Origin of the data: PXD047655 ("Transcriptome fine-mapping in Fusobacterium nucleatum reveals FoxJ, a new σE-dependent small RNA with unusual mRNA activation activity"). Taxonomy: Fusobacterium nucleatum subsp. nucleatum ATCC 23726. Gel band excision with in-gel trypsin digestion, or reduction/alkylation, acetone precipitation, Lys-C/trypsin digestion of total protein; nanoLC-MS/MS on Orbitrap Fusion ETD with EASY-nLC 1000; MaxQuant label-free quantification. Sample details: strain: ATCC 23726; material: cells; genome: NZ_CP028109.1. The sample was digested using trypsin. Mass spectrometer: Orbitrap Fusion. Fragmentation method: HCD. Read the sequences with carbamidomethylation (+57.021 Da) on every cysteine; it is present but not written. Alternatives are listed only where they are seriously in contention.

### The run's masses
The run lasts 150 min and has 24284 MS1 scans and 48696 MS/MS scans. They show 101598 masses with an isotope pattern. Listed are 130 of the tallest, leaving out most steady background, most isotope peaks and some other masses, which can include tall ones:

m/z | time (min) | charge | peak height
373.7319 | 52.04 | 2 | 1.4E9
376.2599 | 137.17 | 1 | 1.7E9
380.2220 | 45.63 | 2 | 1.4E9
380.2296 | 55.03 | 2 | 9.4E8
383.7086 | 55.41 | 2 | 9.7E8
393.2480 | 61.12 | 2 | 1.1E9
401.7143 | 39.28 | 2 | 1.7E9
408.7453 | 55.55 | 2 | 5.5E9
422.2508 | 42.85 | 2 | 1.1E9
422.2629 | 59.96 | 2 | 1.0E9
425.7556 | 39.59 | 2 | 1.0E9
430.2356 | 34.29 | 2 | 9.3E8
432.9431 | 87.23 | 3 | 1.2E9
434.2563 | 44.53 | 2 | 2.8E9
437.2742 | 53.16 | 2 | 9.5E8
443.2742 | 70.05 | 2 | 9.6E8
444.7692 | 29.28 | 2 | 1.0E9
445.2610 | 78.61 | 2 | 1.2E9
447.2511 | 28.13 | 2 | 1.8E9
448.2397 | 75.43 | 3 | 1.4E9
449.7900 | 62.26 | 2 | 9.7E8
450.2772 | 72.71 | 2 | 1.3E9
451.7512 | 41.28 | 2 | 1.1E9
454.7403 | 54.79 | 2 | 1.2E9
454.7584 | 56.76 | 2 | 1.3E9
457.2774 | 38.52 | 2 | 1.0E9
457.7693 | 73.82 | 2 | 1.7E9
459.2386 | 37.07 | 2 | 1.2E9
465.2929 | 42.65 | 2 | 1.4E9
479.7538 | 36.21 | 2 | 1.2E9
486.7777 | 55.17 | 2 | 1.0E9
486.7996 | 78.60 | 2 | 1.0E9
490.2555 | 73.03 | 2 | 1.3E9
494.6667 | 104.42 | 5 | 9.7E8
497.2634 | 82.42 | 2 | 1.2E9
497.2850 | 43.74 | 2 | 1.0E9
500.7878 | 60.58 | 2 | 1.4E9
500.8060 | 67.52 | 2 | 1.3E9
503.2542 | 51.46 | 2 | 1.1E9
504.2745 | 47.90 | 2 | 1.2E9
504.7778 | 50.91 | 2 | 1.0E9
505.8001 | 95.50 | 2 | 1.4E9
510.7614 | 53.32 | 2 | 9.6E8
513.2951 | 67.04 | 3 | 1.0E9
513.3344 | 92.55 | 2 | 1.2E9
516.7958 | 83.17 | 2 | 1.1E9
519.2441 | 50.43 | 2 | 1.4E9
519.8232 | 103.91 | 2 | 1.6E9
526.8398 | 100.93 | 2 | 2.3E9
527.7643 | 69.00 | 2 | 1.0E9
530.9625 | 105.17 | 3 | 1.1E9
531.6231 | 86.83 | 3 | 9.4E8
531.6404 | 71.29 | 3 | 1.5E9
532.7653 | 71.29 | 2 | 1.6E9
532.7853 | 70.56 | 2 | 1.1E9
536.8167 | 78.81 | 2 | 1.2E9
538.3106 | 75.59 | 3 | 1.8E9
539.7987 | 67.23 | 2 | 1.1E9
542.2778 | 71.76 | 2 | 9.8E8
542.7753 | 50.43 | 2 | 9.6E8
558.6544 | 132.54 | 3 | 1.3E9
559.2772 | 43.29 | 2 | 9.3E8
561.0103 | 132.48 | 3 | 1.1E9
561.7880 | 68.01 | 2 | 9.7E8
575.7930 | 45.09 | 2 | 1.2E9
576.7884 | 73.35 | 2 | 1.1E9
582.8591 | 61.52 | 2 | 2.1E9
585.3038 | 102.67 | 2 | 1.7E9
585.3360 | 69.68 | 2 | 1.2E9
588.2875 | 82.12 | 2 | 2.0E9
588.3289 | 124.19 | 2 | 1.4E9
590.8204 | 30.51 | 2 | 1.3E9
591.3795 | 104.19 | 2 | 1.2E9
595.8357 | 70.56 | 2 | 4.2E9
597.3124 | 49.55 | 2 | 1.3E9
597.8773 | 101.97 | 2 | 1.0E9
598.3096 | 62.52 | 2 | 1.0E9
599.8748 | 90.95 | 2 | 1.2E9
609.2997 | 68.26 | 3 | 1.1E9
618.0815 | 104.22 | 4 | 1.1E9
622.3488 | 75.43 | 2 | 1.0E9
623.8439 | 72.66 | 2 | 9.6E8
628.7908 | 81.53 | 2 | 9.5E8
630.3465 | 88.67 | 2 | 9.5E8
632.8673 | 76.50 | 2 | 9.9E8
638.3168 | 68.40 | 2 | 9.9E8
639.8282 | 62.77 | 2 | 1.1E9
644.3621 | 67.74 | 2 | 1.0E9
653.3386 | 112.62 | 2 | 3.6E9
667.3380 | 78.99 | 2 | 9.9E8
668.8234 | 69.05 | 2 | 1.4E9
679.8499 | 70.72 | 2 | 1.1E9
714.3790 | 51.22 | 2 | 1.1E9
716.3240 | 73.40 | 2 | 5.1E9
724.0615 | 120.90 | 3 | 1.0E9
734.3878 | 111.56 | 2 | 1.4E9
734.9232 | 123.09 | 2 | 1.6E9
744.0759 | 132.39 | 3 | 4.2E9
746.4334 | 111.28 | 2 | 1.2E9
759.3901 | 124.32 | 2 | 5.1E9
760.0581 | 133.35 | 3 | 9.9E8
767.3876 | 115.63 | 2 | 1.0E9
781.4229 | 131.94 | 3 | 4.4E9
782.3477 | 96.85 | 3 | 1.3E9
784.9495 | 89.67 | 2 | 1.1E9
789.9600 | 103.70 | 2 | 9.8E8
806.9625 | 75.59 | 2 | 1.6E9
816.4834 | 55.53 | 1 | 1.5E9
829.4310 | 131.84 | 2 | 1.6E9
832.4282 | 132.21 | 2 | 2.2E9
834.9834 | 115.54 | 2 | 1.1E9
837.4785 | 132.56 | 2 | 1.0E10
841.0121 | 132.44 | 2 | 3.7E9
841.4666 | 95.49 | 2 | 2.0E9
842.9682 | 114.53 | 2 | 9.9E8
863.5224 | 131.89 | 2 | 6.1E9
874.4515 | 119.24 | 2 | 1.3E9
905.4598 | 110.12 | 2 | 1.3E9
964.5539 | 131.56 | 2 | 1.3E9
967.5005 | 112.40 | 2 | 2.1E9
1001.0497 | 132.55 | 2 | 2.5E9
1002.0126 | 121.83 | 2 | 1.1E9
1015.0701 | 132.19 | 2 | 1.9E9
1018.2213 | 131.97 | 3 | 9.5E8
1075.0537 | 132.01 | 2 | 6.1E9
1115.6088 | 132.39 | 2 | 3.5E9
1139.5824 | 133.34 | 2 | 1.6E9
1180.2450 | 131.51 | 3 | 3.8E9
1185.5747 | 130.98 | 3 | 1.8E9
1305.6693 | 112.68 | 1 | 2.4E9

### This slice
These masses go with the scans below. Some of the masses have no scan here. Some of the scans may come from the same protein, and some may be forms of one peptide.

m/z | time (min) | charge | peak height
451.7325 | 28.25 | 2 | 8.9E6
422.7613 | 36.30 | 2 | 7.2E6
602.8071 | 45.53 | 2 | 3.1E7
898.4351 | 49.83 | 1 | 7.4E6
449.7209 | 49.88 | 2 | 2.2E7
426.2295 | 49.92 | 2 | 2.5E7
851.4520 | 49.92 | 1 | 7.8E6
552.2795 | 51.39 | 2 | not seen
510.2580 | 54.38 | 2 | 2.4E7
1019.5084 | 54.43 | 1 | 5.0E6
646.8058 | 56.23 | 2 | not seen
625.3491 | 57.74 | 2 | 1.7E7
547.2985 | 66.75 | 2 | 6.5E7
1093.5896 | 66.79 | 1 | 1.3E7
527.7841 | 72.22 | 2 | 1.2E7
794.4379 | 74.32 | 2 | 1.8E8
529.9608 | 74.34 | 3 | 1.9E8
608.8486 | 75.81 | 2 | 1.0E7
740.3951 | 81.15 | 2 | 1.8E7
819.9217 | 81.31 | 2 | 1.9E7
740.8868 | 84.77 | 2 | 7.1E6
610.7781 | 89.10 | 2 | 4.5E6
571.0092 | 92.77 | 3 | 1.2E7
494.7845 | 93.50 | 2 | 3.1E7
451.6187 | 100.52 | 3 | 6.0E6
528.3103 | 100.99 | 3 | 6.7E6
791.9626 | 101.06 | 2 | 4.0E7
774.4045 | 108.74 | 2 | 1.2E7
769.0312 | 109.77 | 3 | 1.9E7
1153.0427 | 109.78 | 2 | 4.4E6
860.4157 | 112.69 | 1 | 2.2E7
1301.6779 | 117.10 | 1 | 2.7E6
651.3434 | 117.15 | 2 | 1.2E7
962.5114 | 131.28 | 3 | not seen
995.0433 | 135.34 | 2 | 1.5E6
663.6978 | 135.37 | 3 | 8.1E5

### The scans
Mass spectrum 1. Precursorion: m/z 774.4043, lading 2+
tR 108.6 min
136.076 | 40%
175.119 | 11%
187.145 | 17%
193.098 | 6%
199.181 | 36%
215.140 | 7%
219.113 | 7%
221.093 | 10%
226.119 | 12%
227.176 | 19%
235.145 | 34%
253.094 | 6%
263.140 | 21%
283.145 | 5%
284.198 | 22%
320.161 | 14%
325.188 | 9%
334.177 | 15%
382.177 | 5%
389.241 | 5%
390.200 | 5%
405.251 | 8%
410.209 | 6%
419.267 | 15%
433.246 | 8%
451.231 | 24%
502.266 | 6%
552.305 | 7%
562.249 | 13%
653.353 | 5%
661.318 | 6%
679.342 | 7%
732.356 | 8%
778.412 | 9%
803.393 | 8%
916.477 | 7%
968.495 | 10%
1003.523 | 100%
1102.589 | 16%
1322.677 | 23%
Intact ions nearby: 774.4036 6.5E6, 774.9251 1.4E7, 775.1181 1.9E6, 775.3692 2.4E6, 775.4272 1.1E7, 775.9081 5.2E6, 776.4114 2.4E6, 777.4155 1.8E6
Call: VYFAVSDLTYLEK
How sure: confident, 99%
Source protein: DAK2 domain fusion protein YloV (degV, D5REZ9)
Peak assignments: 136.076 is immonium Y | 235.145 is a(2) | 263.140 is b(2) | 382.177 is int. YFA | 389.241 is y(3) | 410.209 is b(3) | 552.305 is y(4) | 653.353 is y(5) | 968.495 is y(8)
Likely interfering peptide: IIGYVPQVLDFER, charge 2, m/z 774.93; its peaks: 175.119 is y(1) | 227.176 is b(2) | 284.198 is b(3) | 451.231 is y(3) | 679.342 is y(5) | 778.412 is y(6) | 1003.523 is y(8) | 1102.589 is y(9) | 1322.677 is y(11)

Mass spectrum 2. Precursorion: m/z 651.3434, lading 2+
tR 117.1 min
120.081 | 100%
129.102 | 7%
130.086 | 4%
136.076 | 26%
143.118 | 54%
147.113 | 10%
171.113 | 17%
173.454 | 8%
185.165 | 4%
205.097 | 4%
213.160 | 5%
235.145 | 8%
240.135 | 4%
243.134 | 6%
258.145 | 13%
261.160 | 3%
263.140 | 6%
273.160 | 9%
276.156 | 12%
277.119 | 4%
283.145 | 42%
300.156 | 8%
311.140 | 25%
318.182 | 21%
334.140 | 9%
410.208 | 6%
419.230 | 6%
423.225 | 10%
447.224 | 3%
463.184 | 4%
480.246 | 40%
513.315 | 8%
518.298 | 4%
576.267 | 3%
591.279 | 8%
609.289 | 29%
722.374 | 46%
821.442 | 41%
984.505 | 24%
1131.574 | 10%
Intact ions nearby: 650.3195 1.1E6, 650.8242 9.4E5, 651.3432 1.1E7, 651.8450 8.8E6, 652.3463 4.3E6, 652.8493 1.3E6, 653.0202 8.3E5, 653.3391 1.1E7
Call: GIFYVLEGFEK
How sure: confident, 99%
Source protein: DAK2 domain fusion protein YloV (degV, D5REZ9)
Peak assignments: 120.081 is immonium F | 129.102 is y(1)-H2O | 130.086 is y(1)-NH3 | 136.076 is immonium Y | 143.118 is a(2) | 147.113 is y(1) | 171.113 is b(2) | 185.165 is int. VL-CO | 205.097 is int. GF | 213.160 is int. VL | 235.145 is int. YV-CO | 243.134 is int. LE | 258.145 is y(2)-H2O | 261.160 is int. IF | 263.140 is int. YV | 276.156 is y(2) | 277.119 is int. FE | 283.145 is int. FY-CO | 300.156 is int. LEG | 311.140 is int. FY | 318.182 is b(3) | 334.140 is int. EGF | 410.208 is int. FYV | 423.225 is y(3) | 447.224 is int. LEGF | 463.184 is int. EGFE | 480.246 is y(4) | 591.279 is y(5)-H2O | 609.289 is y(5) | 722.374 is y(6) | 821.442 is y(7) | 984.505 is y(8) | 1131.574 is y(9)

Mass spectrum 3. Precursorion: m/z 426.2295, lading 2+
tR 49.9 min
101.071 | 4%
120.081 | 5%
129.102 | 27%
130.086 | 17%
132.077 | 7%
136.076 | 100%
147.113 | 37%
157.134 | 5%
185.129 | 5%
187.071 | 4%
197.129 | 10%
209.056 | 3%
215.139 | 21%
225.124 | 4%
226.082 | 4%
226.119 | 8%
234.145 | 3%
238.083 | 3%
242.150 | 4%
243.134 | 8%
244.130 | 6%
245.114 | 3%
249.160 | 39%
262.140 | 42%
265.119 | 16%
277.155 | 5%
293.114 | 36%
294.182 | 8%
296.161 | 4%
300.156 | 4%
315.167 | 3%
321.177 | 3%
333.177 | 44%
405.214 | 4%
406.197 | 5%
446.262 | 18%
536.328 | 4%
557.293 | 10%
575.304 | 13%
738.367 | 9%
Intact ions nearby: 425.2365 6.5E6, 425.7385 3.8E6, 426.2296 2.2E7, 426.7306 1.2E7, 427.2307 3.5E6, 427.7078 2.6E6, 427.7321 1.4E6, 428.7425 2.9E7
Call: LYEIADK
How sure: confident, 99%
Source protein: DAK2 domain fusion protein YloV (degV, D5REZ9)
Peak assignments: 129.102 is y(1)-H2O | 130.086 is y(1)-NH3 | 136.076 is immonium Y | 147.113 is y(1) | 157.134 is int. IA-CO | 185.129 is int. IA | 187.071 is int. AD | 215.139 is int. EI-CO | 225.124 is int. EI-H2O | 243.134 is int. EI | 244.130 is y(2)-H2O | 245.114 is y(2)-NH3 | 249.160 is a(2) | 262.140 is y(2) | 265.119 is int. YE-CO | 277.155 is b(2) | 293.114 is int. YE | 300.156 is int. IAD | 315.167 is y(3)-H2O | 333.177 is y(3) | 406.197 is b(3) | 446.262 is y(4) | 557.293 is y(5)-H2O | 575.304 is y(5) | 738.367 is y(6)

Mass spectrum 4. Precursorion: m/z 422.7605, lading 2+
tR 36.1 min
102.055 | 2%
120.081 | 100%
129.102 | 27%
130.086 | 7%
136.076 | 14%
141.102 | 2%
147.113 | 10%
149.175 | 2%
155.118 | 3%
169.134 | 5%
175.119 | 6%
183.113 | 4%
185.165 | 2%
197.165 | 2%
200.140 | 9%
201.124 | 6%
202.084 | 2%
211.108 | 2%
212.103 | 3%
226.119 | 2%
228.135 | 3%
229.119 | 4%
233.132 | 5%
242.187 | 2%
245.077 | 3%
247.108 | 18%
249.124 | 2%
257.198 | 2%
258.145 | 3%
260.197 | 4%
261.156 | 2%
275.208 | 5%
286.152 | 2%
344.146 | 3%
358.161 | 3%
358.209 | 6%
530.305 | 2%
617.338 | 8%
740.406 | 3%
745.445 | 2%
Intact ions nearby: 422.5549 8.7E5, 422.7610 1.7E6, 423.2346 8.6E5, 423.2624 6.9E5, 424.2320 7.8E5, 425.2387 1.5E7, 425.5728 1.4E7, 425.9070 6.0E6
Call: VEDLIKK
How sure: leaning, 65%
Runners-up: VEDIIKK (doubtful, 10%); DIDLLKK (doubtful, 5%)
Source protein: DAK2 domain fusion protein YloV (degV, D5REZ9), if the peptide is right
Peak assignments (first sequence): 102.055 is immonium E | 129.102 is y(1)-H2O | 130.086 is y(1)-NH3 | 147.113 is y(1) | 201.124 is a(2) | 211.108 is b(2)-H2O | 229.119 is b(2) | 257.198 is y(2)-H2O | 275.208 is y(2) | 344.146 is b(3) | 745.445 is y(6)

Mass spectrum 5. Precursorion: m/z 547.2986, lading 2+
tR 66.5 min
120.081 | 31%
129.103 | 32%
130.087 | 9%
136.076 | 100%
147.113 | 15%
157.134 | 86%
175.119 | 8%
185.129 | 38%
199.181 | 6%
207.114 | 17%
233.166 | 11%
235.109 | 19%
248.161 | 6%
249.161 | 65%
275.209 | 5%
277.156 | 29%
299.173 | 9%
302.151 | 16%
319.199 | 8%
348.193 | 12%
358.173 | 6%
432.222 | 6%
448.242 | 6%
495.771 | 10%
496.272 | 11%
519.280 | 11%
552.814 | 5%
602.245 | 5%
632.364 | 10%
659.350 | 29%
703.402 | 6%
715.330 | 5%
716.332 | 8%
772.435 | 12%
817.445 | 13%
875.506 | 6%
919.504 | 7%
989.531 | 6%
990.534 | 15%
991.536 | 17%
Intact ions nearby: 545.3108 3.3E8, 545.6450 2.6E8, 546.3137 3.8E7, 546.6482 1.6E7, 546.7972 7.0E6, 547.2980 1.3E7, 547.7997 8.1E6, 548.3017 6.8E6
Call: YLNALAEATK
How sure: confident, 99%
Source protein: Putative TIGR00366 family protein (atoE, D5RCR9)
Peak assignments: 129.103 is y(1)-H2O | 130.087 is y(1)-NH3 | 136.076 is immonium Y | 147.113 is y(1) | 248.161 is y(2) | 249.161 is a(2) | 277.156 is b(2) | 299.173 is int. LNA | 319.199 is y(3) | 448.242 is y(4) | 519.280 is y(5) | 632.364 is y(6) | 703.402 is y(7) | 817.445 is y(8)
Likely interfering peptide: ATFIINGAER, charge 2, m/z 546.30; its peaks: 175.119 is y(1) | 432.222 is y(4) | 659.350 is y(6) | 772.435 is y(7) | 919.504 is y(8)

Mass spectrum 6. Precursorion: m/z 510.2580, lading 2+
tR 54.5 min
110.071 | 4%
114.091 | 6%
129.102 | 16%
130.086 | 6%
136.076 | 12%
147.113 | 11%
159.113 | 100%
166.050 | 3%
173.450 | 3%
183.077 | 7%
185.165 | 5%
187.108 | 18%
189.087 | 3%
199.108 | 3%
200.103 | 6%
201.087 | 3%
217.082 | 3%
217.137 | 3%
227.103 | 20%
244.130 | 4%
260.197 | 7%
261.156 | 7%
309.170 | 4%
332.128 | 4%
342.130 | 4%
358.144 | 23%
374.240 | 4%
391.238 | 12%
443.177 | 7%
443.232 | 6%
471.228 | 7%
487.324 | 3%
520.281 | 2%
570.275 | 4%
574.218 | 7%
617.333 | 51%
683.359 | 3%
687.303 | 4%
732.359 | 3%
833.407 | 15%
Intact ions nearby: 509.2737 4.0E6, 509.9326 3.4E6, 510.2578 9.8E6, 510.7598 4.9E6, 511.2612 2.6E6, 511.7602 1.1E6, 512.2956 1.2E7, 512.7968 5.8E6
Call: SVTDPEMLK
How sure: confident, 99%
Source protein: DAK2 domain fusion protein YloV (degV, D5REZ9)
Peak assignments: 129.102 is y(1)-H2O | 130.086 is y(1)-NH3 | 147.113 is y(1) | 159.113 is a(2) | 187.108 is b(2) | 189.087 is int. TD-CO | 199.108 is int. PE-CO | 217.082 is int. TD | 227.103 is int. PE | 260.197 is y(2) | 309.170 is y(5)²⁺ | 342.130 is int. DPE | 358.144 is int. PEM | 391.238 is y(3) | 443.177 is int. TDPE | 471.228 is int. PEML | 520.281 is y(4) | 617.333 is y(5) | 732.359 is y(6) | 833.407 is y(7)

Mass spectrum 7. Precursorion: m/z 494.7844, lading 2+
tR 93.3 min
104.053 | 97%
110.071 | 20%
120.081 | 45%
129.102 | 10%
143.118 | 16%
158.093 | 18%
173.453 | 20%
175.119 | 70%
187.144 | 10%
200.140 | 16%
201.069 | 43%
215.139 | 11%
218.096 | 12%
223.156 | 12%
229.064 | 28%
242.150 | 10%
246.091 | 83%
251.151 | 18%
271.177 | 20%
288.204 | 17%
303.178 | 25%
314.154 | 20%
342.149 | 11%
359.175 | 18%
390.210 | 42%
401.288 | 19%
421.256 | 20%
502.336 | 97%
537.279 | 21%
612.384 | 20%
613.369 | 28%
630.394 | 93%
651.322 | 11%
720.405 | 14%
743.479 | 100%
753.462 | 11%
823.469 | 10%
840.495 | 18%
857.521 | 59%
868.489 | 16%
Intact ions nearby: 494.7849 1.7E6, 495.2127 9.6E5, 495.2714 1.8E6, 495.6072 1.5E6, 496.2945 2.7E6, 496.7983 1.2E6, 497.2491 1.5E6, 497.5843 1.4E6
Call: MNLQTLLR
How sure: confident, 99%
Source protein: DAK2 domain fusion protein YloV (degV, D5REZ9)
Peak assignments: 104.053 is immonium M | 158.093 is y(1)-NH3 | 175.119 is y(1) | 187.144 is int. TL-CO | 215.139 is int. TL | 218.096 is a(2) | 229.064 is b(2)-NH3 | 242.150 is int. LQ | 246.091 is b(2) | 271.177 is y(2)-NH3 | 288.204 is y(2) | 342.149 is b(3)-NH3 | 359.175 is b(3) | 401.288 is y(3) | 502.336 is y(4) | 612.384 is y(5)-H2O | 613.369 is y(5)-NH3 | 630.394 is y(5) | 743.479 is y(6) | 840.495 is y(7)-NH3 | 857.521 is y(7)
Likely interfering peptide: GLIHIGEINFSAGR, charge 3, m/z 495.27; its peaks: 303.178 is y(3) | 390.210 is y(4) | 421.256 is b(4) | 537.279 is y(5) | 651.322 is y(6) | 720.405 is b(7)

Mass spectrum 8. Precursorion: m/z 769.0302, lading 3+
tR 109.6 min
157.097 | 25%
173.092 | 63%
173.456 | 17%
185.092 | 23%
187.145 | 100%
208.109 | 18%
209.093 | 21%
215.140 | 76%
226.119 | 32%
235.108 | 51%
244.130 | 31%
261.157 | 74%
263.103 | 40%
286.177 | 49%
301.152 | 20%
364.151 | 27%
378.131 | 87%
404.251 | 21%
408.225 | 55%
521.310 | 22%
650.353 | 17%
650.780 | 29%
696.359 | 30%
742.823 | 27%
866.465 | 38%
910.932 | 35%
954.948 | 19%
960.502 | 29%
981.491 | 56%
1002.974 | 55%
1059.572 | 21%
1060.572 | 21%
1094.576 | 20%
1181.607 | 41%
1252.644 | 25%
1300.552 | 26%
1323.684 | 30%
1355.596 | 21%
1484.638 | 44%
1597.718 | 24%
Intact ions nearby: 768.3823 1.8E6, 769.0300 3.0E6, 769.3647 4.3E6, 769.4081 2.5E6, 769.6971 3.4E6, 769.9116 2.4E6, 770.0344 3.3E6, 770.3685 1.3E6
Call: TAQPSPAEFRDYYEELFNK
How sure: fairly confident, 90%
Source protein: DAK2 domain fusion protein YloV (degV, D5REZ9)
Peak assignments: 173.092 is b(2) | 244.130 is y(2)-NH3 | 261.157 is y(2) | 301.152 is b(3) | 408.225 is y(3) | 521.310 is y(4) | 650.353 is y(5) | 910.932 is y(14)²⁺ | 1002.974 is y(16)²⁺
Likely interfering peptide: TLAASIDGIYEASVK, charge 2, m/z 769.41; its peaks: 215.140 is b(2) | 286.177 is b(3) | 404.251 is y(4) | 696.359 is y(6) | 866.465 is y(8) | 981.491 is y(9) | 1094.576 is y(10) | 1181.607 is y(11) | 1252.644 is y(12) | 1323.684 is y(13)

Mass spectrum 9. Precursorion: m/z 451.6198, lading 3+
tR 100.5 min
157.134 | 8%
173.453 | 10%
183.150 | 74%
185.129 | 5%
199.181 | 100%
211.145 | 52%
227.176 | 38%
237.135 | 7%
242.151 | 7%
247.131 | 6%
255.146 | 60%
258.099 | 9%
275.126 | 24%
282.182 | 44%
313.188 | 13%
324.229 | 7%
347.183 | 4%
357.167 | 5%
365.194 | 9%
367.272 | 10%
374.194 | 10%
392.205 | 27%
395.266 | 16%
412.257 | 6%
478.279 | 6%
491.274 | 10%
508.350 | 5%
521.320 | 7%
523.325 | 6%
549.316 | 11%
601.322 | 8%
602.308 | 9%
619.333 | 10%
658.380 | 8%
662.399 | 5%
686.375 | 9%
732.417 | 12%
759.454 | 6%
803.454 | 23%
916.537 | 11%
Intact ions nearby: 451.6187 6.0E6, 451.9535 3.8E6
Call: unknown

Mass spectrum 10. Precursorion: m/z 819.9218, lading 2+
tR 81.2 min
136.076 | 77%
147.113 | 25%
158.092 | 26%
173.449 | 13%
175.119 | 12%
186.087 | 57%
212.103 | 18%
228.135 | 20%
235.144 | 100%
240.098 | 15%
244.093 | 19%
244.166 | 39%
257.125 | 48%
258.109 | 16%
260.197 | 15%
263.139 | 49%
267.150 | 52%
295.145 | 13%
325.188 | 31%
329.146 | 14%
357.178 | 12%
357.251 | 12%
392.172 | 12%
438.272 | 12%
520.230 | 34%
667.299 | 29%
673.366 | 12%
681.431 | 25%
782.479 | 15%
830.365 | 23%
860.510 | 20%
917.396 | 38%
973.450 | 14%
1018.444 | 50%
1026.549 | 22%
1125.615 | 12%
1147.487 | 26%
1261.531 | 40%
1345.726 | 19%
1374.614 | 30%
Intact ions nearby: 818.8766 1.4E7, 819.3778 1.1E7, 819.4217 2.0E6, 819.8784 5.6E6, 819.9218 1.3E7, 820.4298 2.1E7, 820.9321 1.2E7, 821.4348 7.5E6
Call: NAAADAVEDTPNLLPK
How sure: confident, 99%
Source protein: DAK2 domain fusion protein YloV (degV, D5REZ9)
Peak assignments: 147.113 is y(1) | 158.092 is a(2) | 186.087 is b(2) | 240.098 is b(3)-NH3 | 244.166 is y(2) | 257.125 is b(3) | 258.109 is int. AAD | 325.188 is int. PNL | 329.146 is int. AAAD | 357.178 is int. ADAV | 357.251 is y(3) | 438.272 is int. PNLL | 681.431 is y(6) | 782.479 is y(7) | 1026.549 is y(9) | 1125.615 is y(10)
Likely interfering peptide: YVLNETSYFGAGCR, charge 2, m/z 818.88; its peaks: 175.119 is y(1) | 263.139 is b(2) | 392.172 is y(3) | 520.230 is y(5) | 667.299 is y(6) | 830.365 is y(7) | 917.396 is y(8) | 1018.444 is y(9) | 1147.487 is y(10) | 1261.531 is y(11) | 1374.614 is y(12)

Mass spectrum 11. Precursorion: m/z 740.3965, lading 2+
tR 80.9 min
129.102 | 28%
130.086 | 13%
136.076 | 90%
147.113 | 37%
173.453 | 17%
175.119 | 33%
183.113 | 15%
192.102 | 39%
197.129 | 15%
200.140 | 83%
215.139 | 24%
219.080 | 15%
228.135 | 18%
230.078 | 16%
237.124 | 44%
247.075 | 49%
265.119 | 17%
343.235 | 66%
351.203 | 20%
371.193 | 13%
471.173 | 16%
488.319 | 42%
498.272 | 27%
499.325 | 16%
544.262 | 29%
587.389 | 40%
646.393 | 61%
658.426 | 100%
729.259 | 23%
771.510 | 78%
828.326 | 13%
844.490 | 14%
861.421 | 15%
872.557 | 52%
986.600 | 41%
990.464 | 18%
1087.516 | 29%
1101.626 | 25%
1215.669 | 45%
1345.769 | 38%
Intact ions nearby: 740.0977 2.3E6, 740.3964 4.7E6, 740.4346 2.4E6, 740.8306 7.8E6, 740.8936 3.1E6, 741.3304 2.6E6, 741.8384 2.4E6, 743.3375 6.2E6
Call: YTNDNTLAVTVIR
How sure: tentative, 45%
Runners-up: YTNDNTLAVTLVR (tentative, 40%)
Peak assignments (first sequence): 136.076 is immonium Y | 175.119 is y(1) | 197.129 is int. TL-H2O | 215.139 is int. TL | 230.078 is int. ND | 237.124 is a(2) | 265.119 is b(2) | 488.319 is y(4) | 587.389 is y(5) | 658.426 is y(6) | 771.510 is y(7) | 872.557 is y(8) | 986.600 is y(9) | 1101.626 is y(10) | 1215.669 is y(11)

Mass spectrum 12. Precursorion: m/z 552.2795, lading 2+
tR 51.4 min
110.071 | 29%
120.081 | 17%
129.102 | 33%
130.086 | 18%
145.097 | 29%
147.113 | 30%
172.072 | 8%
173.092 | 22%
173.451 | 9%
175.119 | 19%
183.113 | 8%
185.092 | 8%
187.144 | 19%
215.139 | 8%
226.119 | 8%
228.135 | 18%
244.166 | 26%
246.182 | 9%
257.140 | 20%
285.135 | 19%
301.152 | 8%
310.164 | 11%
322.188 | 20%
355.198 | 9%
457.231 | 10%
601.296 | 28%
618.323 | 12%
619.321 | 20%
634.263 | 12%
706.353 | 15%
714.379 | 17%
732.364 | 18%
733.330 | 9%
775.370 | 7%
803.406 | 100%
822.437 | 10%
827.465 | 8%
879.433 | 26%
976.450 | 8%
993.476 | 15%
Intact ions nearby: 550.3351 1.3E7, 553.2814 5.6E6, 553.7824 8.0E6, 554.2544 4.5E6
Relative to scan 8, this peptide measures about 1201.52 Da lighter. Recurring here: that scan's b(2) and b(3). Moved by the same mass, divided by the ion's charge: scan 8's y(14)²⁺ to 310.164 (y(5)²⁺ here).
Call: TAQPSPAEFR
How sure: confident, 99%
Source protein: DAK2 domain fusion protein YloV (degV, D5REZ9)
Peak assignments: 120.081 is immonium F | 145.097 is a(2) | 173.092 is b(2) | 175.119 is y(1) | 301.152 is b(3) | 310.164 is y(5)²⁺ | 322.188 is y(2) | 457.231 is y(8)-H2O²⁺ | 619.321 is y(5) | 706.353 is y(6) | 803.406 is y(7)

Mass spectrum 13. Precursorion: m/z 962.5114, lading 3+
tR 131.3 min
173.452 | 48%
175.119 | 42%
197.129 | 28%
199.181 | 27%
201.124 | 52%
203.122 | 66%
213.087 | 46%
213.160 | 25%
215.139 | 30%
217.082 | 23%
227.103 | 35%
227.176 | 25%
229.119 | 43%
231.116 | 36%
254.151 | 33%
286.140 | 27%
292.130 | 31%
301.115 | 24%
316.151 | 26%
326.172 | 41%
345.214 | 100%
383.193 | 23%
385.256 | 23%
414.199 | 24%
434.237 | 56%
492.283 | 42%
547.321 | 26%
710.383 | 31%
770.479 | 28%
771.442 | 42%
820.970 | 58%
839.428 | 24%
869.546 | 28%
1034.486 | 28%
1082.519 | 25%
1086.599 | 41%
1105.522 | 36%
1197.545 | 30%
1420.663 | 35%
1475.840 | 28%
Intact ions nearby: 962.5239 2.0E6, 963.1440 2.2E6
Call: unassigned

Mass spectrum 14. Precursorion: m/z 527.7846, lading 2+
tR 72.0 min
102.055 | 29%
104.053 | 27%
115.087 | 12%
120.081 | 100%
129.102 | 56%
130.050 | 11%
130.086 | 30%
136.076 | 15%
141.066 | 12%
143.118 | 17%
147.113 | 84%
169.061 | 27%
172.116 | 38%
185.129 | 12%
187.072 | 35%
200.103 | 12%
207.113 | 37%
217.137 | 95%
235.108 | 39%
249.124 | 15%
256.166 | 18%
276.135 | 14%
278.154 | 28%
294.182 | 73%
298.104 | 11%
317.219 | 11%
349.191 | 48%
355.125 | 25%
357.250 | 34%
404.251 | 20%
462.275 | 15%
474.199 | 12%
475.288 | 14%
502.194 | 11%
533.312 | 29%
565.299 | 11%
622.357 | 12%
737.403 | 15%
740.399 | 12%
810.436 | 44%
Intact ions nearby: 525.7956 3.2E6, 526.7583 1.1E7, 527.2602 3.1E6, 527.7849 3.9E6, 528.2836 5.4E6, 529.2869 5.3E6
Call: MLSTFASGIK
How sure: confident, 99%
Source protein: Putative TIGR00366 family protein (atoE, D5RCR9)
Peak assignments: 104.053 is immonium M | 120.081 is immonium F | 129.102 is y(1)-H2O | 130.086 is y(1)-NH3 | 147.113 is y(1) | 217.137 is a(2) | 317.219 is y(3) | 404.251 is y(4) | 475.288 is y(5) | 622.357 is y(6) | 810.436 is y(8)
Likely interfering peptide: EGEGFAIAMK, charge 2, m/z 526.76; its peaks: 187.072 is b(2) | 278.154 is y(2) | 349.191 is y(3) | 462.275 is y(4) | 533.312 is y(5) | 737.403 is y(7)

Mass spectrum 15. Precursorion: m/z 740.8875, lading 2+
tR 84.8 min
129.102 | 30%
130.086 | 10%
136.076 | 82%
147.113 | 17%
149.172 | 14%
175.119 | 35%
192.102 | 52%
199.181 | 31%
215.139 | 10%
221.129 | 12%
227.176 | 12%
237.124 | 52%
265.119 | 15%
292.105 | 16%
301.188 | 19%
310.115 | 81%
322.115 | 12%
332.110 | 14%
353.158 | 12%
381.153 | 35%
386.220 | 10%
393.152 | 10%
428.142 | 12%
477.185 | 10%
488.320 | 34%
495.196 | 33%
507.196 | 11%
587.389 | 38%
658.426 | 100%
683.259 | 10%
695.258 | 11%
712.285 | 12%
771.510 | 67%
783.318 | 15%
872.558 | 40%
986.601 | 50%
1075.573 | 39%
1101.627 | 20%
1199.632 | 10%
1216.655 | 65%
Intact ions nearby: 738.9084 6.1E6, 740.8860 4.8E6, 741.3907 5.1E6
Call: YTN[Deamidated]DNTLAVTLVR
How sure: fairly confident, 90%
Source protein: DAK2 domain fusion protein YloV (degV, D5REZ9)
Peak assignments: 136.076 is immonium Y | 175.119 is y(1) | 215.139 is int. TL | 237.124 is a(2) | 265.119 is b(2) | 332.110 is int. TN[Deamidated]D | 488.320 is y(4) | 587.389 is y(5) | 658.426 is y(6) | 771.510 is y(7) | 872.558 is y(8) | 986.601 is y(9) | 1101.627 is y(10) | 1199.632 is y(11)-NH3 | 1216.655 is y(11)

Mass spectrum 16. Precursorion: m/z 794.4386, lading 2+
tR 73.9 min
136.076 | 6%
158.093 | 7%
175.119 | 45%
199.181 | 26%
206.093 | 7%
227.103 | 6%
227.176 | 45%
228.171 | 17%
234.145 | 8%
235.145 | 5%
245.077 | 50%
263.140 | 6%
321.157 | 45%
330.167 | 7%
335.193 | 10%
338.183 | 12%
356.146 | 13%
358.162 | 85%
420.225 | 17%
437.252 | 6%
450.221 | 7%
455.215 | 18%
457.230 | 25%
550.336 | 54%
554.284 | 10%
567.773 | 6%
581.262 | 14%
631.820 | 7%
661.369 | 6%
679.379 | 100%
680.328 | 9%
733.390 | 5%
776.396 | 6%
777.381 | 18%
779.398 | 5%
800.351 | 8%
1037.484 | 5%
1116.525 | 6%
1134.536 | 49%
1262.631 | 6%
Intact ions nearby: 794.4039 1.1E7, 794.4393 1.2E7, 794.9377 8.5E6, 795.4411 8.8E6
Call: LLVKPEEVVMDTSK
How sure: confident, 99%
Source protein: Putative TIGR00366 family protein (atoE, D5RCR9)
Peak assignments: 199.181 is a(2) | 227.176 is b(2) | 234.145 is y(2) | 335.193 is y(3) | 356.146 is int. PEE | 358.162 is int. EEV | 450.221 is y(4) | 455.215 is int. PEEV | 457.230 is int. EEVV | 554.284 is int. PEEVV | 567.773 is y(10)²⁺ | 581.262 is y(5) | 631.820 is y(11)²⁺ | 680.328 is y(6) | 779.398 is y(7) | 1037.484 is y(9) | 1116.525 is y(10)-H2O | 1134.536 is y(10) | 1262.631 is y(11)

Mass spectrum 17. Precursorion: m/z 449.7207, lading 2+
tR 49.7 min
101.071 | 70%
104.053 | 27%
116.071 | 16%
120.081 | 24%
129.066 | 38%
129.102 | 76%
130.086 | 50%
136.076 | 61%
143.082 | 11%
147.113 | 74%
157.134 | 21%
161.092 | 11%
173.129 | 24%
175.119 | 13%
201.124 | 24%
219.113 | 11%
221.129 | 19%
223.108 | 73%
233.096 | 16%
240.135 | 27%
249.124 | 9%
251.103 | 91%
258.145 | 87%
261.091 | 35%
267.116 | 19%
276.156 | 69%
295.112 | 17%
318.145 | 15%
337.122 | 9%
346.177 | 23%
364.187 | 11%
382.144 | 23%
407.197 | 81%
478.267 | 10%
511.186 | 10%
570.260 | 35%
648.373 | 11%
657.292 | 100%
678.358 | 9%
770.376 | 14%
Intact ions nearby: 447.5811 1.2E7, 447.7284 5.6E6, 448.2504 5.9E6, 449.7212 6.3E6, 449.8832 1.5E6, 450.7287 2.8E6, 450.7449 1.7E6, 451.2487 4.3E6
Call: GAISYMEK
How sure: confident, 99%
Source protein: DAK2 domain fusion protein YloV (degV, D5REZ9)
Peak assignments: 101.071 is a(2) | 104.053 is immonium M | 129.066 is b(2) | 129.102 is y(1)-H2O | 130.086 is y(1)-NH3 | 136.076 is immonium Y | 147.113 is y(1) | 173.129 is int. IS-CO | 201.124 is int. IS | 223.108 is int. SY-CO | 233.096 is int. ME-CO | 251.103 is int. SY | 258.145 is y(2)-H2O | 261.091 is int. ME | 267.116 is int. YM-CO | 276.156 is y(2) | 295.112 is int. YM | 346.177 is int. ISY-H2O | 364.187 is int. ISY | 382.144 is int. SYM | 407.197 is y(3) | 511.186 is int. SYME | 570.260 is y(4) | 657.292 is y(5) | 770.376 is y(6)

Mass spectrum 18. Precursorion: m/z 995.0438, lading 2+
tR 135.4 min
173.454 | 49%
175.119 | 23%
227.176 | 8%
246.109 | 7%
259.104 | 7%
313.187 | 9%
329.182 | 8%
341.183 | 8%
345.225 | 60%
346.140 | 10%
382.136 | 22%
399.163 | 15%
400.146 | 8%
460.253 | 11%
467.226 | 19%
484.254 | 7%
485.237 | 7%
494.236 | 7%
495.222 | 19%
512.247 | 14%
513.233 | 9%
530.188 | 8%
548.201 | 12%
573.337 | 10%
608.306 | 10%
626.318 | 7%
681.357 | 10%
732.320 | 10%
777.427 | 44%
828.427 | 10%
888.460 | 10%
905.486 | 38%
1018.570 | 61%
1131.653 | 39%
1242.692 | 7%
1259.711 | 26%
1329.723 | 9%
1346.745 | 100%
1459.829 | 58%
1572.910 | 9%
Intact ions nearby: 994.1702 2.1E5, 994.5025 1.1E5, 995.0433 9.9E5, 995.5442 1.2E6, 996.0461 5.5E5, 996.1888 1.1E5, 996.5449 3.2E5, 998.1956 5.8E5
Call: GNSGTILSQIIQGFLDAVR
How sure: confident, 99%
Source protein: DAK2 domain fusion protein YloV (degV, D5REZ9)
Peak assignments: 175.119 is y(1) | 227.176 is int. IL | 246.109 is int. SGT | 259.104 is b(3) | 329.182 is int. LSQ | 345.225 is y(3) | 399.163 is b(5)-H2O | 400.146 is b(5)-NH3 | 460.253 is y(4) | 512.247 is b(6)-H2O | 513.233 is b(6)-NH3 | 573.337 is y(5) | 626.318 is b(7)-NH3 | 777.427 is y(7) | 888.460 is y(8)-NH3 | 905.486 is y(8) | 1018.570 is y(9) | 1131.653 is y(10) | 1242.692 is y(11)-NH3 | 1259.711 is y(11) | 1329.723 is y(12)-NH3 | 1346.745 is y(12) | 1459.829 is y(13) | 1572.910 is y(14)

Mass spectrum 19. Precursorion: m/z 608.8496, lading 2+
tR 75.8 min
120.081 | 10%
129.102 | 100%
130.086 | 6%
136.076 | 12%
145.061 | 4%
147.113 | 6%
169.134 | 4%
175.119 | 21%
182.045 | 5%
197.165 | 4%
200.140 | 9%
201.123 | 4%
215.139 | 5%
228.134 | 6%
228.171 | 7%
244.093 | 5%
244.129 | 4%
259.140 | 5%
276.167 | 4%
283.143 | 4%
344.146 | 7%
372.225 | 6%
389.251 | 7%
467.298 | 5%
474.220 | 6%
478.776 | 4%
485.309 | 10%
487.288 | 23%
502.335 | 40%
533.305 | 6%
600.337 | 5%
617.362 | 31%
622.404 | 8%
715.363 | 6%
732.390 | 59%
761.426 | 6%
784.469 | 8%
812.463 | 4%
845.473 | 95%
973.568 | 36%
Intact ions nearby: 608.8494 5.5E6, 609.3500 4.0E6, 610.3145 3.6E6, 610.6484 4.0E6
Call: SGVKLDDILTR
How sure: confident, 99%
Source protein: DAK2 domain fusion protein YloV (degV, D5REZ9)
Peak assignments: 145.061 is b(2) | 175.119 is y(1) | 215.139 is int. LT | 228.171 is int. VK | 244.129 is b(3) | 259.140 is y(2)-NH3 | 276.167 is y(2) | 344.146 is int. LDD | 372.225 is b(4) | 389.251 is y(3) | 467.298 is b(5)-H2O | 478.776 is y(8)-NH3²⁺ | 485.309 is b(5) | 487.288 is y(8)²⁺ | 502.335 is y(4) | 600.337 is b(6) | 617.362 is y(5) | 715.363 is b(7) | 732.390 is y(6) | 845.473 is y(7) | 973.568 is y(8)

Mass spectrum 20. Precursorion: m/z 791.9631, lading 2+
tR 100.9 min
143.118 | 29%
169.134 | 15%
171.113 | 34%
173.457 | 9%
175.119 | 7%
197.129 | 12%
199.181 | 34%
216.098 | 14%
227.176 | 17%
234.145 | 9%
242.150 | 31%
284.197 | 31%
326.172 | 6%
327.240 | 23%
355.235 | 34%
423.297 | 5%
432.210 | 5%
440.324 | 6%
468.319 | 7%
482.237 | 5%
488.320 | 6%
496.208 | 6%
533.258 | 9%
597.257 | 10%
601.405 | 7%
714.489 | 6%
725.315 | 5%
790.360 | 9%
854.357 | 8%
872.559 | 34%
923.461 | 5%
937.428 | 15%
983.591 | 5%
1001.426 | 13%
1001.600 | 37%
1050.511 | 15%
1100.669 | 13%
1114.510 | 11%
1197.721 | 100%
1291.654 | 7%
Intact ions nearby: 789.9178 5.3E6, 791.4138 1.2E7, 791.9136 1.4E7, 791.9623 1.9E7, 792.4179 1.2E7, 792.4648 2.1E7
Call: AVSQPVEGTILTVIR
How sure: confident, 99%
Source protein: DAK2 domain fusion protein YloV (degV, D5REZ9)
Peak assignments: 143.118 is a(2) | 169.134 is int. PV-CO | 171.113 is b(2) | 175.119 is y(1) | 197.129 is int. PV | 216.098 is int. SQ | 326.172 is int. PVE | 488.320 is y(4) | 601.405 is y(5) | 714.489 is y(6) | 872.559 is y(8) | 983.591 is y(9)-H2O | 1001.600 is y(9) | 1100.669 is y(10) | 1197.721 is y(11)
Likely interfering peptide: ILGAILFEQTM[Oxidation]DSK, charge 2, m/z 791.41; its peaks: 227.176 is b(2) | 234.145 is y(2) | 284.197 is b(3) | 355.235 is b(4) | 468.319 is b(5) | 496.208 is y(4) | 597.257 is y(5) | 725.315 is y(6) | 854.357 is y(7) | 1001.426 is y(8) | 1114.510 is y(9)

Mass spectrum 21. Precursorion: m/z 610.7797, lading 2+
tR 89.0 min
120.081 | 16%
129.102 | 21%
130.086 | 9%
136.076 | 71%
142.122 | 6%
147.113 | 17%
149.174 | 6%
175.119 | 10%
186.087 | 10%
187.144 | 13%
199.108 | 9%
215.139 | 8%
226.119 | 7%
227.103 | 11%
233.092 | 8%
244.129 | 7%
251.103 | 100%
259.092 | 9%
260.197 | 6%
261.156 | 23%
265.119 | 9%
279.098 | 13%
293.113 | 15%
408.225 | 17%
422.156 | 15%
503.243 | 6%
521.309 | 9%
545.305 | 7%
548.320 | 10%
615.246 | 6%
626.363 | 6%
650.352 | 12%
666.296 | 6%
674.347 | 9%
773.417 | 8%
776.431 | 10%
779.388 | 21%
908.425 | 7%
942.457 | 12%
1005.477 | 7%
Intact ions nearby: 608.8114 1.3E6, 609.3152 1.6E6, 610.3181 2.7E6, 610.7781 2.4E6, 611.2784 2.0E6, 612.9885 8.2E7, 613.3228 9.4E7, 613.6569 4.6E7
Against scan 8, this peptide measures about 1084.52 Da lighter. Shared peaks include scan 8's y(2), y(3), y(4) and y(5).
Call: DYYEELFNK
How sure: confident, 99%
Source protein: DAK2 domain fusion protein YloV (degV, D5REZ9)
Peak assignments: 120.081 is immonium F | 129.102 is y(1)-H2O | 130.086 is y(1)-NH3 | 136.076 is immonium Y | 147.113 is y(1) | 244.129 is y(2)-NH3 | 251.103 is a(2) | 259.092 is int. EE | 261.156 is y(2) | 265.119 is int. YE-CO | 279.098 is b(2) | 293.113 is int. YE | 408.225 is y(3) | 422.156 is int. YEE | 521.309 is y(4) | 650.352 is y(5) | 779.388 is y(6) | 942.457 is y(7)

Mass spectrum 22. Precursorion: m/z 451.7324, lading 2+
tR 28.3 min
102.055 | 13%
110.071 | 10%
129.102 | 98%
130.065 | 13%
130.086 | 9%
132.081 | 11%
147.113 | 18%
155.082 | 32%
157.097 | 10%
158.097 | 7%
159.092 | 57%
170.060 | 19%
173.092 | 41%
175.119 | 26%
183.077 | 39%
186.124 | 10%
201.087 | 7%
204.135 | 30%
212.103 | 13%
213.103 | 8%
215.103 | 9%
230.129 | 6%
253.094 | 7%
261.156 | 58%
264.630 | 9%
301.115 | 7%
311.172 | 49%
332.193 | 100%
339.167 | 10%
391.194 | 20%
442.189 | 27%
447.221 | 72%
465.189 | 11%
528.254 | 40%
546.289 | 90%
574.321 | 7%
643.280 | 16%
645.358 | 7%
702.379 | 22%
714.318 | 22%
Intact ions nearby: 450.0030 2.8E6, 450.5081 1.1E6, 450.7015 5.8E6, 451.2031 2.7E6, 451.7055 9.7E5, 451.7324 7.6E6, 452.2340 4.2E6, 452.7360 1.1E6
Call: EAGVVDAGGK
How sure: confident, 99%
Source protein: DAK2 domain fusion protein YloV (degV, D5REZ9)
Peak assignments: 102.055 is a(1) | 129.102 is y(1)-H2O | 130.086 is y(1)-NH3 | 147.113 is y(1) | 157.097 is int. GV | 173.092 is a(2) | 183.077 is b(2)-H2O | 186.124 is y(2)-H2O | 201.087 is b(2) | 204.135 is y(2) | 215.103 is int. VD | 261.156 is y(3) | 301.115 is int. DAGG | 332.193 is y(4) | 339.167 is b(4)-H2O | 447.221 is y(5) | 546.289 is y(6) | 645.358 is y(7) | 702.379 is y(8)

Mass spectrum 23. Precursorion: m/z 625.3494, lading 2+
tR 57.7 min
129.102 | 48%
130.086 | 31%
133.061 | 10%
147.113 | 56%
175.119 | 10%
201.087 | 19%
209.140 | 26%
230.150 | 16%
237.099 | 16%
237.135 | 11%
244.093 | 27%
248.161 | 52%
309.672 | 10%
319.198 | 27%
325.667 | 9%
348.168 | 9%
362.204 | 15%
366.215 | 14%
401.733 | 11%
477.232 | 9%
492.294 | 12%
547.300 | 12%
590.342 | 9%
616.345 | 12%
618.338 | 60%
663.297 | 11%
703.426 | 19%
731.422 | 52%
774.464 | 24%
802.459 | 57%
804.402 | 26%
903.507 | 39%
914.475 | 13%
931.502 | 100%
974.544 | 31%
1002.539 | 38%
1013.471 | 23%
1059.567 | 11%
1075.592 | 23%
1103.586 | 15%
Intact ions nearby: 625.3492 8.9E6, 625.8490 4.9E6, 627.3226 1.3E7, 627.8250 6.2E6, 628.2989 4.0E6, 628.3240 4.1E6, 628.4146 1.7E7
Compared with scan 5, the neutral mass is about 156.10 Da heavier. The peaks in common include that scan's y(1), y(2) and y(3).
Call: RYLNALAEATK
How sure: confident, 99%
Source protein: Putative TIGR00366 family protein (atoE, D5RCR9)
Peak assignments: 129.102 is y(1)-H2O | 130.086 is y(1)-NH3 | 147.113 is y(1) | 201.087 is int. AE | 230.150 is y(2)-H2O | 248.161 is y(2) | 309.672 is b(5)²⁺ | 319.198 is y(3) | 366.215 is b(6)²⁺ | 401.733 is b(7)²⁺ | 547.300 is b(4) | 590.342 is a(5) | 616.345 is prec-H2O²⁺ | 618.338 is b(5) | 703.426 is a(6) | 731.422 is b(6) | 774.464 is a(7) | 802.459 is b(7) | 903.507 is a(8) | 914.475 is b(8)-NH3 | 931.502 is b(8) | 974.544 is a(9) | 1002.539 is b(9) | 1075.592 is a(10) | 1103.586 is b(10)

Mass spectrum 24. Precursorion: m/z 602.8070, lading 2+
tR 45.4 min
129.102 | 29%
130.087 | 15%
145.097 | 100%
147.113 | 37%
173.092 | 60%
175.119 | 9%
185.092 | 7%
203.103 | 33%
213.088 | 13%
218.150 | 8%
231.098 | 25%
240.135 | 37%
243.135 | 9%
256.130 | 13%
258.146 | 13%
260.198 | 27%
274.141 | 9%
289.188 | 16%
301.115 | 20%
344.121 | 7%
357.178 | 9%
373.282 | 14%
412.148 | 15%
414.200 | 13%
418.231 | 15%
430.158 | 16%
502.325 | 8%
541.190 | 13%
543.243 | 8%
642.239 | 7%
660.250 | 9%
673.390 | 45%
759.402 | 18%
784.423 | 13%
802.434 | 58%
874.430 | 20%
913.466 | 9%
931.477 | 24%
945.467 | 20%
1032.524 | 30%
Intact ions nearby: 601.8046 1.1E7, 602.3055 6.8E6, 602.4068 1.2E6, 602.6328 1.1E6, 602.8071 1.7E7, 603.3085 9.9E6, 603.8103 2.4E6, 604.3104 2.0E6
Call: TATEEGNEIIK
How sure: confident, 99%
Source protein: DAK2 domain fusion protein YloV (degV, D5REZ9)
Peak assignments: 129.102 is y(1)-H2O | 130.087 is y(1)-NH3 | 145.097 is a(2) | 147.113 is y(1) | 173.092 is b(2) | 203.103 is int. TE-CO | 213.088 is int. TE-H2O | 231.098 is int. TE | 243.135 is int. EI | 256.130 is b(3)-H2O | 260.198 is y(2) | 274.141 is b(3) | 301.115 is int. EGN | 357.178 is int. NEI | 373.282 is y(3) | 414.200 is int. GNEI | 430.158 is int. EEGN | 502.325 is y(4) | 673.390 is y(6) | 784.423 is y(7)-H2O | 802.434 is y(7) | 913.466 is y(8)-H2O | 931.477 is y(8) | 1032.524 is y(9)

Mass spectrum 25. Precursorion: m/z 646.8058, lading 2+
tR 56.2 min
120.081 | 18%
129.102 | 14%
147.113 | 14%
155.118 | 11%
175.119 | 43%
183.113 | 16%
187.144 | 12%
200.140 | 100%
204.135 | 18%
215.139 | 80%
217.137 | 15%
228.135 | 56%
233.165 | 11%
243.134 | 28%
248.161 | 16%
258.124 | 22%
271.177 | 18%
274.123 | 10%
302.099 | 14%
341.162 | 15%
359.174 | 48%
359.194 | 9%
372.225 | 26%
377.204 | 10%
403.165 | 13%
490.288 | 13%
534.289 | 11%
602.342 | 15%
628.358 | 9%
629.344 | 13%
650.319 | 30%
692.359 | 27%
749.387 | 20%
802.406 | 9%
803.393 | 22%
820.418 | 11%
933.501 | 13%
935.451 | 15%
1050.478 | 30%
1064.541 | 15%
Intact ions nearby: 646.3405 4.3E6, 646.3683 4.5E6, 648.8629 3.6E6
Call: LEDGEVCLETK
How sure: confident, 99%
Source protein: DAK2 domain fusion protein YloV (degV, D5REZ9)
Peak assignments: 129.102 is y(1)-H2O | 147.113 is y(1) | 215.139 is a(2) | 243.134 is b(2) | 248.161 is y(2) | 302.099 is int. EDG | 359.194 is y(3)-H2O | 377.204 is y(3) | 403.165 is int. CLE | 490.288 is y(4) | 650.319 is y(5) | 749.387 is y(6) | 935.451 is y(8) | 1050.478 is y(9)
Likely interfering peptide: NIMIQGTGSSVGK, charge 2, m/z 646.34; its peaks: 204.135 is y(2) | 228.135 is b(2) | 359.174 is b(3) | 534.289 is y(6) | 692.359 is y(8) | 820.418 is y(9) | 933.501 is y(10) | 1064.541 is y(11)

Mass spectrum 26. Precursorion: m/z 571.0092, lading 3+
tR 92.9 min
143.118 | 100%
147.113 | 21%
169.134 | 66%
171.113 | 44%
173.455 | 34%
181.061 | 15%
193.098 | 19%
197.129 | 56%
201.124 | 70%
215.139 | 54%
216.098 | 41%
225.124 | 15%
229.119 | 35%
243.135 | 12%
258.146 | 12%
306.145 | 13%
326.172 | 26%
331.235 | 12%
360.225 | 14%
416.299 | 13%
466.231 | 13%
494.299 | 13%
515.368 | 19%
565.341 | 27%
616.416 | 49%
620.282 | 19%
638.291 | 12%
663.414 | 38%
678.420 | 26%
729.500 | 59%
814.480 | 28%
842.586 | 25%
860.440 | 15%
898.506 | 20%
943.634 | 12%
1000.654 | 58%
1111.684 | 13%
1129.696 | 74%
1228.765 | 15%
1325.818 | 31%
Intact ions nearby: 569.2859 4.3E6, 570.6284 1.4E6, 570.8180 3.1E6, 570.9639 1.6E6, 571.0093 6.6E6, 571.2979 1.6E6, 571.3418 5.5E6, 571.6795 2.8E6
Relative to scan 20, this peptide measures about 128.09 Da heavier. Recurring here: that scan's b(2). Moved by the same mass: scan 20's y(4) to 616.416 (y(5) here), y(5) to 729.500 (y(6) here), y(6) to 842.586 (y(7) here), y(8) to 1000.654 (y(9) here), y(9) to 1129.696 (y(10) here).
Call: AVSQPVEGTILTVIRK
How sure: confident, 99%
Source protein: DAK2 domain fusion protein YloV (degV, D5REZ9)
Peak assignments: 143.118 is a(2) | 147.113 is y(1) | 169.134 is int. PV-CO | 171.113 is b(2) | 197.129 is int. PV | 201.124 is int. TV | 215.139 is int. TI | 216.098 is int. SQ | 229.119 is int. VE | 258.146 is b(3) | 326.172 is int. PVE | 416.299 is y(3) | 466.231 is b(5)-NH3 | 515.368 is y(4) | 616.416 is y(5) | 663.414 is y(12)²⁺ | 729.500 is y(6) | 842.586 is y(7) | 943.634 is y(8) | 1000.654 is y(9) | 1111.684 is y(10)-H2O | 1129.696 is y(10) | 1228.765 is y(11) | 1325.818 is y(12)

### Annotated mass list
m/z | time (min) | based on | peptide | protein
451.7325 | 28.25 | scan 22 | EAGVVDAGGK | degV
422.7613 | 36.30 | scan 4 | VEDLIKK (uncertain) | degV, if the peptide is right
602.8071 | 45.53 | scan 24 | TATEEGNEIIK | degV
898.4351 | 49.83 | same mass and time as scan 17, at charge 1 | GAISYMEK | degV
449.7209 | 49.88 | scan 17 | GAISYMEK | degV
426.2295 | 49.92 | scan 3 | LYEIADK | degV
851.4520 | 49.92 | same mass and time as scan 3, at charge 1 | LYEIADK | degV
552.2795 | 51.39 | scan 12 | TAQPSPAEFR | degV
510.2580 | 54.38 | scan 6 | SVTDPEMLK | degV
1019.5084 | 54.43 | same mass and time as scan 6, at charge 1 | SVTDPEMLK | degV
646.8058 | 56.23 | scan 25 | LEDGEVCLETK | degV
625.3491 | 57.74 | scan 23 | RYLNALAEATK | atoE
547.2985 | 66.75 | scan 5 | YLNALAEATK | atoE
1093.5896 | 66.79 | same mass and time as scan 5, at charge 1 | YLNALAEATK | atoE
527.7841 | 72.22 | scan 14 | MLSTFASGIK | atoE
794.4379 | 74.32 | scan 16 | LLVKPEEVVMDTSK | atoE
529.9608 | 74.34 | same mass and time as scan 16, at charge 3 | LLVKPEEVVMDTSK | atoE
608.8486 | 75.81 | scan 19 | SGVKLDDILTR | degV
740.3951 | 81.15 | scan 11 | YTNDNTLAVTVIR (only a guess) | -
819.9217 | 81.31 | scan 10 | NAAADAVEDTPNLLPK | degV
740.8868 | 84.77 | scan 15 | YTN[Deamidated]DNTLAVTLVR | degV
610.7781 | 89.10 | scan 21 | DYYEELFNK | degV
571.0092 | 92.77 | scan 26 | AVSQPVEGTILTVIRK | degV
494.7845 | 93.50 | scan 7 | MNLQTLLR | degV
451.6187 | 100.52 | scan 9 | not assigned | -
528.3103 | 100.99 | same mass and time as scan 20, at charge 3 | AVSQPVEGTILTVIR | degV
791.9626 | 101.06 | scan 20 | AVSQPVEGTILTVIR | degV
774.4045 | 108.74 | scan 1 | VYFAVSDLTYLEK | degV
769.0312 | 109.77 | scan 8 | TAQPSPAEFRDYYEELFNK | degV
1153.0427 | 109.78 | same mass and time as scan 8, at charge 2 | TAQPSPAEFRDYYEELFNK | degV
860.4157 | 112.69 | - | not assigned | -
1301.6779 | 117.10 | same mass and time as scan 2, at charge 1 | GIFYVLEGFEK | degV
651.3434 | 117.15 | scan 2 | GIFYVLEGFEK | degV
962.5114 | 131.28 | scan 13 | not assigned | -
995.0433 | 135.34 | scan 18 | GNSGTILSQIIQGFLDAVR | degV
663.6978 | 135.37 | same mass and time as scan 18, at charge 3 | GNSGTILSQIIQGFLDAVR | degV

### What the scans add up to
- Scans 1, 2, 3, 6, 7, 8, 10, 12, 15, 17, 18, 19, 20, 21, 22, 24, 25 and 26: 18 peptides of DAK2 domain fusion protein YloV (degV, D5REZ9). These scans cover residues 85-103, 127-142, 166-181, 184-213, 444-451, 506-518, 521-531, 622-640, 699-716, 719-731, 754-764 and 770-777 of its 845 residues. Scan 4 may belong here too.
- Scans 5, 14, 16 and 23: 4 peptides of Putative TIGR00366 family protein (atoE, D5RCR9). These scans cover residues 92-101, 233-246 and 304-314 of its 458 residues.